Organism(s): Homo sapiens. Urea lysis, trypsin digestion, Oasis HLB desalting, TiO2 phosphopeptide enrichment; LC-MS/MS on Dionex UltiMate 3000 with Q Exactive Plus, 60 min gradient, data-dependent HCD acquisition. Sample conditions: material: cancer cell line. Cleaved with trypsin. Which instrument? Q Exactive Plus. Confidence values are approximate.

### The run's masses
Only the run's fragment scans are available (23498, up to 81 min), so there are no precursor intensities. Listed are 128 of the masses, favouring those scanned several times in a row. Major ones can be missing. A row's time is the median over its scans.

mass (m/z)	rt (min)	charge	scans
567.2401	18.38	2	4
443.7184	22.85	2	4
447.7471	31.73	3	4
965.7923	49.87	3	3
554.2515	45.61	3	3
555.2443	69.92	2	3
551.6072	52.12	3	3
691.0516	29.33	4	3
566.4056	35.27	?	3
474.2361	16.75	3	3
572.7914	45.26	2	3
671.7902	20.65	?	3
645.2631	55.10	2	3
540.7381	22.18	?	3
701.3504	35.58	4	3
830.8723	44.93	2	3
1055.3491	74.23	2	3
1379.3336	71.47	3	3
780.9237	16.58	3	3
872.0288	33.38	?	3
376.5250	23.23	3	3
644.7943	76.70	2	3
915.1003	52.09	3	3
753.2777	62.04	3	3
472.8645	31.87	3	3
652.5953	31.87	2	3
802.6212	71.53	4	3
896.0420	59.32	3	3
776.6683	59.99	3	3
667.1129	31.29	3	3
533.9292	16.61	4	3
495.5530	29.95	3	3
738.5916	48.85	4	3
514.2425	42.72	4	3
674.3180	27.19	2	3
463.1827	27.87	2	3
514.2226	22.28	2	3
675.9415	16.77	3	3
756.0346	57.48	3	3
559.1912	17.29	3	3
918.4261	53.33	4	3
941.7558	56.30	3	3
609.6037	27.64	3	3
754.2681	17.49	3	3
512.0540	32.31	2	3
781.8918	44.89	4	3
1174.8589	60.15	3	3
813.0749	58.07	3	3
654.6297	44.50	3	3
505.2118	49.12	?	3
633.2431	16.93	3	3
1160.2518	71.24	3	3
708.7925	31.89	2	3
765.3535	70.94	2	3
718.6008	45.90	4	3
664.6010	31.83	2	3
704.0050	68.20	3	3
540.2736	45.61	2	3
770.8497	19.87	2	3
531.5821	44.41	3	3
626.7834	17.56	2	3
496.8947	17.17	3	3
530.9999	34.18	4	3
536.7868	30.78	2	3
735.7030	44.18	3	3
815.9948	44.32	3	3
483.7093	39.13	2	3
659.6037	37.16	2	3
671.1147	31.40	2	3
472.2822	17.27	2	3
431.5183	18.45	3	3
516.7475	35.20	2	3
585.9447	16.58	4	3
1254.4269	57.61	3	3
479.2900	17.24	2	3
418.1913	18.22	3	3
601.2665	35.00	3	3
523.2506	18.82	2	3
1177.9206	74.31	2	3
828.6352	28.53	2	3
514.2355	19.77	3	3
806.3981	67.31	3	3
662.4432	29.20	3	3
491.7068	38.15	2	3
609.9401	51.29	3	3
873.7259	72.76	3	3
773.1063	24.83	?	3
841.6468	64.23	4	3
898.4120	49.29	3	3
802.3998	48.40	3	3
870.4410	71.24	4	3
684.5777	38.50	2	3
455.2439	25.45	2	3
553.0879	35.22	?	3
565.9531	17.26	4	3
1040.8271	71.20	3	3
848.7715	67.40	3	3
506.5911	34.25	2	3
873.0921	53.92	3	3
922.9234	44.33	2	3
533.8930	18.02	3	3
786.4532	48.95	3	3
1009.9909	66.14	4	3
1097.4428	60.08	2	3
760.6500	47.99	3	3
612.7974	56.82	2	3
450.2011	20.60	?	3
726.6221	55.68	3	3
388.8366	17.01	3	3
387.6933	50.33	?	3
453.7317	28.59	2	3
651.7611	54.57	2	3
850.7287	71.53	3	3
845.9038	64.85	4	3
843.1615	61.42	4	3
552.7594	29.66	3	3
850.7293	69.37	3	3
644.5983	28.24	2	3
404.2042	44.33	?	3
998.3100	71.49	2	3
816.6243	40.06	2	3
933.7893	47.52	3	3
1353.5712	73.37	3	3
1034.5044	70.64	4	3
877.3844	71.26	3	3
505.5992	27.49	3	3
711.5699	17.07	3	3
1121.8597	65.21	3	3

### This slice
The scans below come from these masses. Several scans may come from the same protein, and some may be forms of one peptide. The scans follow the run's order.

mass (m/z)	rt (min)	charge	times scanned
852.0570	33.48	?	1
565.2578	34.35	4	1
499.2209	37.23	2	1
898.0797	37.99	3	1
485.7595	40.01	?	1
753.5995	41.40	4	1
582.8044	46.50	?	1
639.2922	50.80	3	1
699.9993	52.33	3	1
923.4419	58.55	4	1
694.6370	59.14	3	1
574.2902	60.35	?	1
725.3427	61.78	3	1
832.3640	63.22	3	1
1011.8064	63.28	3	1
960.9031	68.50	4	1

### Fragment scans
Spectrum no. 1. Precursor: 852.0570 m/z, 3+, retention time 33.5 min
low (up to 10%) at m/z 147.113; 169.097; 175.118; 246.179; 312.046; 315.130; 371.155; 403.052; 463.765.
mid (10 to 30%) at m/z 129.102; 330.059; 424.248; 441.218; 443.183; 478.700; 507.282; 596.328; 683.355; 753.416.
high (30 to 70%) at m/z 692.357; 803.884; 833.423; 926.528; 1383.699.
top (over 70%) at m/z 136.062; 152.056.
Shortlist:
1. RSS(+79.97)QPS(+79.97)PTAVPASDSPPTKQEVK (35%)
2. RS(+79.97)SQPS(+79.97)PTAVPASDSPPTKQEVK (35%)
3. RSS(+79.97)QPSPT(+79.97)AVPASDSPPTKQEVK (5%)
4. RS(+79.97)SQPSPT(+79.97)AVPASDSPPTKQEVK (5%)
Localization is not certain.
From: MAP7 domain-containing protein 1 (MAP7D1, Q3KQU3)
Fragment matches (first sequence):
129.102,y(1)-H2O
147.113,y(1)
246.179,y(2)
371.155,internal PASD
441.218,b(4)-H3PO4
463.765,y(8)++
507.282,y(9)++
683.355,y(13)-H2O++
692.357,y(13)++
926.528,y(8)
1383.699,y(13)

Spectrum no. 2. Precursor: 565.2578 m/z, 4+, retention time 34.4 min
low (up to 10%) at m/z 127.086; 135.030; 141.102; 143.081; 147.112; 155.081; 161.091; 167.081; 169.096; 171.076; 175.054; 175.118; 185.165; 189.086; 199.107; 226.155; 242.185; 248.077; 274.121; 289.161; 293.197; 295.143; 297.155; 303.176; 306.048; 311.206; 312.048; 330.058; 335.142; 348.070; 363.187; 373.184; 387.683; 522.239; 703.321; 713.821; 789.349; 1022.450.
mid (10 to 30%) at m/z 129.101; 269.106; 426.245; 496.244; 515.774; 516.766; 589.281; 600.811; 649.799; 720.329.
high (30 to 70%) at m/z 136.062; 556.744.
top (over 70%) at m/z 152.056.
Shortlist:
1. RSS(+79.97)LPLDHGSPAQENPESEK (35%)
2. RSSLPLDHGS(+79.97)PAQENPESEK (30%)
3. RS(+79.97)SLPLDHGSPAQENPESEK (20%)
Localization is not certain.
From: DENN domain-containing protein 4C (DENND4C, Q5VZ89)
Fragment matches (first sequence):
129.101,y(1)-H2O
147.112,y(1)
295.143,y(5)++
297.155,internal PAQ
363.187,y(3)
426.245,b(4)-H3PO4
516.766,b(10)-H3PO4++
522.239,b(9)++
556.744,b(10)-H2O++
589.281,y(5)
600.811,b(12)-H3PO4++
649.799,b(12)++
703.321,y(6)
713.821,b(13)++

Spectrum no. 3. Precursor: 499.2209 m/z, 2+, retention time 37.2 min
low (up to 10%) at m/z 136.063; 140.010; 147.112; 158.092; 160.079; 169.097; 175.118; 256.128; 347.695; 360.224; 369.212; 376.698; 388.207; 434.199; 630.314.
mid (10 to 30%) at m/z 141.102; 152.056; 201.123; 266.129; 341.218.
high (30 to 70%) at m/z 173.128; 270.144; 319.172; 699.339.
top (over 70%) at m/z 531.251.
Shortlist:
1. SLS(+79.97)VPDSGR (99%)
From: GRB10-interacting GYF protein 1 (GIGYF1, O75420)
Fragment matches:
158.092,y(1)-NH3
173.128,a(2)
175.118,y(1)
201.123,b(2)
266.129,y(5)++
270.144,b(3)-H3PO4
319.172,y(3)
369.212,b(4)-H3PO4
434.199,y(4)
531.251,y(5)
630.314,y(6)
699.339,y(7)-H3PO4

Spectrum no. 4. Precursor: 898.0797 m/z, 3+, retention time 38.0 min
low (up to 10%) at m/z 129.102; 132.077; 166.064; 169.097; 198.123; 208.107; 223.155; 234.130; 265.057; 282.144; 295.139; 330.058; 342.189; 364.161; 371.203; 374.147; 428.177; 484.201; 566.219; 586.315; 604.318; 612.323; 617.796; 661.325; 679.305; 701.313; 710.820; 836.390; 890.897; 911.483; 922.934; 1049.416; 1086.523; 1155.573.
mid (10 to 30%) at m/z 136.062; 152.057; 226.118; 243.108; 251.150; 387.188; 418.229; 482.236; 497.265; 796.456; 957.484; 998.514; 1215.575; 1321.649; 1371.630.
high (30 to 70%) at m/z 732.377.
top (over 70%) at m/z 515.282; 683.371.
Shortlist:
1. IHPQQQPQEESS(+79.97)PQSDIPAPPSSK (80%)
2. IHPQQQPQEES(+79.97)SPQSDIPAPPSSK (15%)
Localization is not certain.
From: Neutrophil cytosol factor 2 (NCF2, P19878)
Fragment matches (first sequence):
129.102,y(1)-H2O
169.097,internal PA
198.123,internal PQ-CO
223.155,a(2)
226.118,internal PQ
251.150,b(2)
265.057,internal S(+79.97)P
282.144,internal PPS
342.189,y(7)++
418.229,y(4)
428.177,internal PQSD
482.236,internal PQQQ
484.201,internal PQEE
497.265,y(5)-H2O
515.282,y(5)
586.315,y(6)
604.318,b(5)
683.371,y(7)
732.377,b(6)
796.456,y(8)
911.483,y(9)
957.484,b(8)
998.514,y(10)
1086.523,b(9)
1215.575,b(10)
1371.630,b(12)-H3PO4

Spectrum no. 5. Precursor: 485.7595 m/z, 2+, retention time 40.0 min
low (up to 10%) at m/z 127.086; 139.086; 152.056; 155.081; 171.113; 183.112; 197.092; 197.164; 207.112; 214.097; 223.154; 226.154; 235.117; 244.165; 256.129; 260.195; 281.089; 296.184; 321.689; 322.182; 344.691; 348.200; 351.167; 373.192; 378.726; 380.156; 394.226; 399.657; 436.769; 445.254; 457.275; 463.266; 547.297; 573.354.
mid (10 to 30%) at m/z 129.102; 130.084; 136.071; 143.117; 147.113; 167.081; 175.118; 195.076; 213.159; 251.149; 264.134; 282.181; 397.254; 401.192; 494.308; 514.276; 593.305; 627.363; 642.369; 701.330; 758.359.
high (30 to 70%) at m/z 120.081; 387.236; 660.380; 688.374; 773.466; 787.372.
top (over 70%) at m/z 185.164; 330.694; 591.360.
Shortlist:
1. VLS(+79.97)PPHIK (99%)
From: Ubiquitin-associated protein 1 (UBAP1, Q9NZ09)
Fragment matches:
129.102,y(1)-H2O
130.084,y(1)-NH3
147.113,y(1)
185.164,a(2)
213.159,b(2)
223.154,internal HI-CO
235.117,internal PH
251.149,internal HI
260.195,y(2)
281.089,internal LS(+79.97)
282.181,b(3)-H3PO4
296.184,y(5)++
330.694,y(6)-H3PO4++
348.200,internal PHI
380.156,b(3)
387.236,y(7)-H3PO4++
397.254,y(3)
436.769,prec-H3PO4++
445.254,internal PPHI
494.308,y(4)
591.360,y(5)
660.380,y(6)-H3PO4
758.359,y(6)
773.466,y(7)-H3PO4

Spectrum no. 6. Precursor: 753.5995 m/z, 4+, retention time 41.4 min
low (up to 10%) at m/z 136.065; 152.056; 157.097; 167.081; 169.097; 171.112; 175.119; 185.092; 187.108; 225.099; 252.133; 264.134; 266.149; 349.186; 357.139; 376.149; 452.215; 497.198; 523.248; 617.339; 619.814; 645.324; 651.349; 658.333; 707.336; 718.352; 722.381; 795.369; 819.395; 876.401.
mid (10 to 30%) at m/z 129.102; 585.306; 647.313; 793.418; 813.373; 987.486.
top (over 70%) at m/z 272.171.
Shortlist:
1. AAKPGPAEAPS(+79.97)PTASPSGDASPPATAPYDPR (40%)
2. AAKPGPAEAPSPTAS(+79.97)PSGDASPPATAPYDPR (35%)
3. AAKPGPAEAPSPTASPSGDAS(+79.97)PPATAPYDPR (5%)
Localization is not certain.
From: Zinc finger CCCH domain-containing protein 4 (ZC3H4, Q9UPT8)
Fragment matches (first sequence):
157.097,internal SP-CO
167.081,internal SP-H2O
169.097,internal PA
175.119,y(1)
185.092,internal SP
252.133,internal PGP
266.149,internal PPA
272.171,y(2)
357.139,internal PSGD
376.149,internal PYD
452.215,internal PGPAE
523.248,internal PGPAEA
647.313,y(5)
658.333,b(15)-H3PO4++
718.352,y(6)
722.381,b(8)
793.418,b(9)
819.395,y(7)
987.486,y(9)

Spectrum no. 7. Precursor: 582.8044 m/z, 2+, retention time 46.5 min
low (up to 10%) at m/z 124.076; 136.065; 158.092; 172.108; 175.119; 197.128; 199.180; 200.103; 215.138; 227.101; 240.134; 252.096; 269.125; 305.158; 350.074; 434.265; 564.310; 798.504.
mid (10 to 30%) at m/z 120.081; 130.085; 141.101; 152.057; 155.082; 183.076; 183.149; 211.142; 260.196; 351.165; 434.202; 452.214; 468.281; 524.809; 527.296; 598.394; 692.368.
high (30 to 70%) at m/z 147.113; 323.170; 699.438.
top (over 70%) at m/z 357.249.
Shortlist:
1. QAS(+79.97)VTLQPLK (99%)
From: Ribonuclease P protein subunit p38 (RPP38, P78345)
Fragment matches:
130.085,y(1)-NH3
147.113,y(1)
172.108,a(2)
183.076,b(2)-NH3
183.149,internal PL-CO
197.128,internal TL-H2O
200.103,b(2)
211.142,internal PL
215.138,internal TL
260.196,y(2)
269.125,b(3)-H3PO4
350.074,b(3)-NH3
357.249,y(3)
434.265,y(8)-H3PO4++
468.281,y(4)-NH3
598.394,y(5)
699.438,y(6)
798.504,y(7)

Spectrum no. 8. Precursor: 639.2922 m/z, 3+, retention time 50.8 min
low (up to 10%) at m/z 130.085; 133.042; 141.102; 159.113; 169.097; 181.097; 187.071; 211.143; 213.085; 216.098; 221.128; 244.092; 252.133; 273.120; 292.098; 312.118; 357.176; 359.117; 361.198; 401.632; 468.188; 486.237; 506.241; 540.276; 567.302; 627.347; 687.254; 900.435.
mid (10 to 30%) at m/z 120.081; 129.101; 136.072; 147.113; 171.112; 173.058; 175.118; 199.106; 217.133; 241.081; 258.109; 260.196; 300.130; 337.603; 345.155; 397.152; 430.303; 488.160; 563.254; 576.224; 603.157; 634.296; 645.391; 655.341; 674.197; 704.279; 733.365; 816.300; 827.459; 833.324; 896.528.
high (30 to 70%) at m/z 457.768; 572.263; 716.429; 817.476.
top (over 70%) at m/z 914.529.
Shortlist:
1. QS(+79.97)FC(+57.02)AQEAPTASQGLLK (99%)
From: TBC1 domain family member 9B (TBC1D9B, Q66K14)
Fragment matches:
120.081,immonium F
129.101,y(1)-H2O
130.085,y(1)-NH3
133.042,immonium C(cam)
141.102,internal AP-CO
147.113,y(1)
169.097,internal AP
171.112,internal GL
181.097,internal PT-H2O
199.106,internal PT
216.098,internal SQ
258.109,internal QE
260.196,y(2)
273.120,internal SQG
345.155,b(3)-H3PO4
357.176,internal PTAS
430.303,y(4)
457.768,y(9)++
576.224,b(5)-H3PO4
603.157,b(4)
645.391,y(6)
674.197,b(5)
704.279,b(6)-H3PO4
716.429,y(7)
817.476,y(8)
833.324,b(7)-H3PO4
914.529,y(9)

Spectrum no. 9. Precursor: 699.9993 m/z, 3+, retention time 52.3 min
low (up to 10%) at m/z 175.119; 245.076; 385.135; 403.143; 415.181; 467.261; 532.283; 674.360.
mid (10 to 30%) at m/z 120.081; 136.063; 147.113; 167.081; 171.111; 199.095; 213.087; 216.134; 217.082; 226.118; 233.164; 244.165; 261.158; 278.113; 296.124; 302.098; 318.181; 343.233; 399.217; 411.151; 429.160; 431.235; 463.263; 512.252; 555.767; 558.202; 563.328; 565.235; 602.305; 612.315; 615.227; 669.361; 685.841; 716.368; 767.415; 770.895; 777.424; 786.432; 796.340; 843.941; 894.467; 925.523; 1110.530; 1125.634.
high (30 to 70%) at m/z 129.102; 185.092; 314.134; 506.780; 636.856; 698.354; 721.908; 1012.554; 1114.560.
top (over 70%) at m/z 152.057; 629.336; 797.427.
Shortlist:
1. DPTDEGIFISKVS(+79.97)PTGAAGR (99%)
From: Protein scribble homolog (SCRIB, Q14160)
Fragment matches:
120.081,immonium F
171.111,internal GI
175.119,y(1)
185.092,a(2)
213.087,b(2)
216.134,internal SK
217.082,internal TD
233.164,internal IF-CO
245.076,internal DE
261.158,internal IF
296.124,b(3)-H2O
302.098,internal DEG
314.134,b(3)
318.181,internal GIF
399.217,y(9)-H3PO4++
403.143,internal TDEG
411.151,b(4)-H2O
415.181,internal DEGI
429.160,b(4)
431.235,y(5)
463.263,y(10)-H3PO4++
506.780,y(11)-H3PO4++
512.252,y(10)++
532.283,y(6)
555.767,y(11)++
558.202,b(5)
563.328,y(12)-H3PO4++
602.305,b(11)++
612.315,y(12)++
615.227,b(6)
629.336,y(7)
636.856,y(13)-H3PO4++
685.841,y(13)++
698.354,y(8)-H3PO4
721.908,y(15)-H3PO4++
770.895,y(15)++
786.432,y(16)-H3PO4++
796.340,y(8)
797.427,y(9)-H3PO4
843.941,y(17)-H3PO4++
894.467,y(18)-H3PO4++
925.523,y(10)-H3PO4
1012.554,y(11)-H3PO4
1110.530,y(11)
1125.634,y(12)-H3PO4

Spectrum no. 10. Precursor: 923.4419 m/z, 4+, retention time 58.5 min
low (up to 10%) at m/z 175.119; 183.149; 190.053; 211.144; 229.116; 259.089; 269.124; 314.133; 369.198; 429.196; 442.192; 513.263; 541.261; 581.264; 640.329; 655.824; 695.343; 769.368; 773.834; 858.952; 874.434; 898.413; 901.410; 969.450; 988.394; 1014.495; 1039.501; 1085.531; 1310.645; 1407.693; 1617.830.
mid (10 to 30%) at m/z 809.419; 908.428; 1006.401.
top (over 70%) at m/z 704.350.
Shortlist:
1. ERPES(+79.97)PMVPSEQVVEEAVPLPPQALTTSQDGHR (90%)
From: FK506-binding protein 15 (FKBP15, Q5T1M5)
Fragment matches:
175.119,y(1)
183.149,internal PL-CO
211.144,internal PL
229.116,internal VE
269.124,b(2)-NH3
314.133,internal PSE
369.198,y(3)
429.196,internal VEEA
442.192,internal PSEQ
541.261,internal PSEQV
581.264,b(5)-H3PO4
640.329,internal PSEQVV
655.824,y(12)++
695.343,y(13)-H2O++
704.350,y(13)++
773.834,b(13)++
809.419,y(15)++
858.952,y(16)++
901.410,y(8)
908.428,b(8)-H3PO4
988.394,b(8)-H2O
1006.401,b(8)
1014.495,y(9)
1085.531,y(10)
1310.645,y(12)
1407.693,y(13)
1617.830,y(15)

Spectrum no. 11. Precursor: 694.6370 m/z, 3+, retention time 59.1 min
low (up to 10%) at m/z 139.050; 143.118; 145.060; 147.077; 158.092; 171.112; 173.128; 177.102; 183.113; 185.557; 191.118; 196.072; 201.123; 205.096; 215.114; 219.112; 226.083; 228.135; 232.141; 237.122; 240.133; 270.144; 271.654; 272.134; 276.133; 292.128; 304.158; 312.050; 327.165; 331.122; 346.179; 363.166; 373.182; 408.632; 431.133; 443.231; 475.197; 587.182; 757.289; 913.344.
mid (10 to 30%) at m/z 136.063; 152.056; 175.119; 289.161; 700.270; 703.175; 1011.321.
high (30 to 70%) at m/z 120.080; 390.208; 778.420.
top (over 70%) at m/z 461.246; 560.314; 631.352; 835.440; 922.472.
Shortlist:
1. SS(+79.97)SSC(+57.02)NLGSSLSGFAVATGGR (30%)
2. SSSS(+79.97)C(+57.02)NLGSSLSGFAVATGGR (25%)
3. SSS(+79.97)SC(+57.02)NLGSSLSGFAVATGGR (20%)
4. S(+79.97)SSSC(+57.02)NLGSSLSGFAVATGGR (20%)
Localization is not certain.
From: Transcription factor Sp9 (SP9, P0CG40)
Fragment matches (first sequence):
120.080,immonium F
143.118,internal LG-CO
145.060,internal GS
158.092,y(1)-NH3
171.112,internal LG
173.128,internal SL-CO
175.119,y(1)
177.102,internal GF-CO
183.113,internal SL-H2O
191.118,internal FA-CO
201.123,internal SL
205.096,internal GF
215.114,y(2)-NH3
219.112,internal FA
228.135,internal NL
232.141,y(2)
271.654,y(6)-H2O++
272.134,y(3)-NH3
276.133,internal GFA
289.161,y(3)
292.128,internal SGF
331.122,b(4)-H3PO4
363.166,internal SGFA
373.182,y(4)-NH3
390.208,y(4)
443.231,y(5)-H2O
461.246,y(5)
475.197,internal SC(+57.02)NL
560.314,y(6)
631.352,y(7)
703.175,b(6)
778.420,y(8)
835.440,y(9)
922.472,y(10)

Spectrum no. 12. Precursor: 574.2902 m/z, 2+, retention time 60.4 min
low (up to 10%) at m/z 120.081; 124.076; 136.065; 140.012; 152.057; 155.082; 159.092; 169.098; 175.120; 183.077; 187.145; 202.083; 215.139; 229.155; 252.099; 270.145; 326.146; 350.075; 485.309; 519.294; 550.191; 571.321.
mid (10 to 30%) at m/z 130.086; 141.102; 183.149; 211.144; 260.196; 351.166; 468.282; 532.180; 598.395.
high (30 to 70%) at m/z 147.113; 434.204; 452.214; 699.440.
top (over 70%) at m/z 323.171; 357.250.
Relative to scan 7, the neutral mass is about 17.03 Da lighter. Shared peaks include scan 7's y(1), y(2), y(3), y(5) and y(6). Moved by the same mass: scan 7's b(2) to 183.077.
Shortlist:
1. (-17.03)-QAS(+79.97)VTLQPLK (99%)
From: Ribonuclease P protein subunit p38 (RPP38, P78345)
Fragment matches:
130.086,y(1)-NH3
147.113,y(1)
155.082,a(2)
183.077,b(2)
183.149,internal PL-CO
187.145,internal TL-CO
211.144,internal PL
215.139,internal TL
252.099,b(3)-H3PO4
260.196,y(2)
350.075,b(3)
351.166,b(4)-H3PO4
357.250,y(3)
452.214,b(5)-H3PO4
468.282,y(4)-NH3
485.309,y(4)
532.180,b(5)-H2O
550.191,b(5)
598.395,y(5)
699.440,y(6)

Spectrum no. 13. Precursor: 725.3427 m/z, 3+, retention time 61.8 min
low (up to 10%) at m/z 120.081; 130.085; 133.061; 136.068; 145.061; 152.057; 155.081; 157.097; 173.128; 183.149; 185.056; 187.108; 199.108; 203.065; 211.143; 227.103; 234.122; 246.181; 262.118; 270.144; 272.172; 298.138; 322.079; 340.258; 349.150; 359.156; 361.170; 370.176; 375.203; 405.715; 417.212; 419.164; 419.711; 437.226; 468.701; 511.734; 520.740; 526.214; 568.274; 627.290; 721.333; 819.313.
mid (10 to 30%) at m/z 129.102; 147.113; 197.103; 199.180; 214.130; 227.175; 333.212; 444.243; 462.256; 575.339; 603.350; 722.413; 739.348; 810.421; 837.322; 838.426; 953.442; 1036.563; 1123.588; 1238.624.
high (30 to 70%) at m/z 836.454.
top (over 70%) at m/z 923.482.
Shortlist:
1. GRPGS(+79.97)GTSGVDSLSNFIESVK (60%)
2. GRPGSGT(+79.97)SGVDSLSNFIESVK (25%)
3. GRPGSGTS(+79.97)GVDSLSNFIESVK (10%)
Localization is not certain.
From: RNA-binding protein 12B (RBM12B, Q8IXT5)
Fragment matches (first sequence):
120.081,immonium F
129.102,y(1)-H2O
130.085,y(1)-NH3
145.061,internal SG
147.113,y(1)
155.081,internal PG
157.097,internal GV
185.056,internal DS-H2O
187.108,internal SV
197.103,b(2)-NH3
203.065,internal DS
214.130,b(2)
234.122,internal NF-CO
246.181,y(2)
262.118,internal NF
322.079,internal PGS(+79.97)
333.212,y(3)
349.150,internal SNF
359.156,internal SGVD
370.176,b(9)-H3PO4++
375.203,internal NFI
419.164,b(9)++
419.711,b(10)-H3PO4++
437.226,b(5)-H3PO4
444.243,y(4)-H2O
462.256,y(4)
468.701,b(10)++
520.740,b(12)-H3PO4++
526.214,b(11)++
575.339,y(5)
722.413,y(6)
739.348,b(9)-H3PO4
819.313,b(9)-H2O
836.454,y(7)
837.322,b(9)
838.426,b(10)-H3PO4
923.482,y(8)
953.442,b(11)-H3PO4
1036.563,y(9)
1123.588,y(10)
1238.624,y(11)

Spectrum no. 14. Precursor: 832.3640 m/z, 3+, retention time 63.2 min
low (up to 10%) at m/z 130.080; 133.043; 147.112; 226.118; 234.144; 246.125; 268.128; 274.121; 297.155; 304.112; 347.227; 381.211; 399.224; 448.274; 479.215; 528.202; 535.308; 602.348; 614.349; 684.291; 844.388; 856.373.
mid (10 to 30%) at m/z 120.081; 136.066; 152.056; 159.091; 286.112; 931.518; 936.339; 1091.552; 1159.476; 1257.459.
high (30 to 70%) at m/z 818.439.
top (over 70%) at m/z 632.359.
Shortlist:
1. RIS(+79.97)DDDTATSDFC(+57.02)LWPSTLSK (95%)
From: Runt-related transcription factor 2 (RUNX2, Q13950)
Fragment matches:
120.081,immonium F
133.043,immonium C(cam)
147.112,y(1)
159.091,immonium W
234.144,y(2)
246.125,internal C(+57.02)L-CO
274.121,internal C(+57.02)L
304.112,internal TSD
347.227,y(3)
399.224,internal PSTL
448.274,y(4)
479.215,b(9)-H3PO4++
528.202,b(9)++
535.308,y(5)
614.349,y(6)-H2O
632.359,y(6)
684.291,b(6)-H3PO4
818.439,y(7)
856.373,b(8)-H3PO4
931.518,y(8)
936.339,b(8)-H2O
1091.552,y(9)
1159.476,b(11)-H3PO4
1257.459,b(11)

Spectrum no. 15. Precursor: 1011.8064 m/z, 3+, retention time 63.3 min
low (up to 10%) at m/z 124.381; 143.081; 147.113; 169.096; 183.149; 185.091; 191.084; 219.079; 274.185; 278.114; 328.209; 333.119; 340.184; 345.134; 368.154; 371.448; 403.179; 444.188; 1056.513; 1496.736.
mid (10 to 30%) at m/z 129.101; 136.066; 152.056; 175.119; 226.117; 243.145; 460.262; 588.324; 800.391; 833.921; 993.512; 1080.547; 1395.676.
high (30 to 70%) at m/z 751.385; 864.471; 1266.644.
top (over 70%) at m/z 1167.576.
Shortlist:
1. SMNKPLEQQVS(+79.97)TNTEVSSEIYQWVR (80%)
2. SMNKPLEQQVST(+79.97)NTEVSSEIYQWVR (20%)
Localization is not certain.
From: DNA-binding protein SATB1 (SATB1, Q01826)
Fragment matches (first sequence):
175.119,y(1)
191.084,a(2)
219.079,b(2)
243.145,internal NK
274.185,y(2)
333.119,b(3)
340.184,internal PLE
403.179,internal EVSS
444.188,b(4)-NH3
460.262,y(3)
588.324,y(4)
751.385,y(5)
800.391,b(7)
864.471,y(6)
993.512,y(7)
1056.513,b(9)
1080.547,y(8)
1167.576,y(9)
1266.644,y(10)
1395.676,y(11)
1496.736,y(12)

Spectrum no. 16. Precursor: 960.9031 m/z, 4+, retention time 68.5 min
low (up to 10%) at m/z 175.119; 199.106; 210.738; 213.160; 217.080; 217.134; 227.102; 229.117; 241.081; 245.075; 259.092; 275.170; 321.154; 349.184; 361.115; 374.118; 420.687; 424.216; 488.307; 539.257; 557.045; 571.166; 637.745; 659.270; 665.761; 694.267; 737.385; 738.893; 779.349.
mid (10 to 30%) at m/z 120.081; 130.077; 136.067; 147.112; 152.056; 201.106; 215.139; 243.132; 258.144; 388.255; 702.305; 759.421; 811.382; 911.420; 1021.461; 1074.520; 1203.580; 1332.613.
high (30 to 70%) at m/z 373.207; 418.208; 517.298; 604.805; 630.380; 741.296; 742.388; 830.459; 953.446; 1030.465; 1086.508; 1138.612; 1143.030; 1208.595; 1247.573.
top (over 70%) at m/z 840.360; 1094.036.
Shortlist:
1. VENMDIS(+79.97)DEEEGGAPPPGS(+79.97)PQVLEEDEAELELQK (90%)
From: U4/U6.U5 tri-snRNP-associated protein 1 (SART1, O43290)
Fragment matches:
147.112,y(1)
229.117,b(2)
258.144,y(2)-NH3
275.170,y(2)
349.184,internal PPPG
361.115,internal NMD
374.118,internal DEE
388.255,y(3)
517.298,y(4)
630.380,y(5)
702.305,b(6)
742.388,y(6)-NH3
759.421,y(6)
830.459,y(7)
1074.520,y(9)
1094.036,y(20)-H3PO4++
1143.030,y(20)++
1203.580,y(10)
1332.613,y(11)

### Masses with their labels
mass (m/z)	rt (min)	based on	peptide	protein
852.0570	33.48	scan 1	RSS(+79.97)QPS(+79.97)PTAVPASDSPPTKQEVK (site uncertain)	MAP7D1
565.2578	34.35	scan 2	RSS(+79.97)LPLDHGSPAQENPESEK (site uncertain)	DENND4C
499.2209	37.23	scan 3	SLS(+79.97)VPDSGR	GIGYF1
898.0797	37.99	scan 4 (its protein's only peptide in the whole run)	IHPQQQPQEESS(+79.97)PQSDIPAPPSSK (site uncertain)	NCF2 (rests on one peptide)
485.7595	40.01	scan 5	VLS(+79.97)PPHIK	UBAP1
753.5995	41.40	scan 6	AAKPGPAEAPS(+79.97)PTASPSGDASPPATAPYDPR (site uncertain)	ZC3H4
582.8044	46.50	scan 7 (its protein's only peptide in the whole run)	QAS(+79.97)VTLQPLK	RPP38 (rests on one peptide)
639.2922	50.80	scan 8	QS(+79.97)FC(+57.02)AQEAPTASQGLLK	TBC1D9B
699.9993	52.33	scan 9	DPTDEGIFISKVS(+79.97)PTGAAGR	SCRIB
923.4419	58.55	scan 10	ERPES(+79.97)PMVPSEQVVEEAVPLPPQALTTSQDGHR	FKBP15
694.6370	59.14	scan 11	SS(+79.97)SSC(+57.02)NLGSSLSGFAVATGGR (site uncertain)	SP9
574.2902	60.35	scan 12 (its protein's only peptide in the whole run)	(-17.03)-QAS(+79.97)VTLQPLK	RPP38 (rests on one peptide)
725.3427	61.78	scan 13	GRPGS(+79.97)GTSGVDSLSNFIESVK (site uncertain)	RBM12B
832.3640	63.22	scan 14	RIS(+79.97)DDDTATSDFC(+57.02)LWPSTLSK	RUNX2
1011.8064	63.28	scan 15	SMNKPLEQQVS(+79.97)TNTEVSSEIYQWVR (site uncertain)	SATB1
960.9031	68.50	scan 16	VENMDIS(+79.97)DEEEGGAPPPGS(+79.97)PQVLEEDEAELELQK	SART1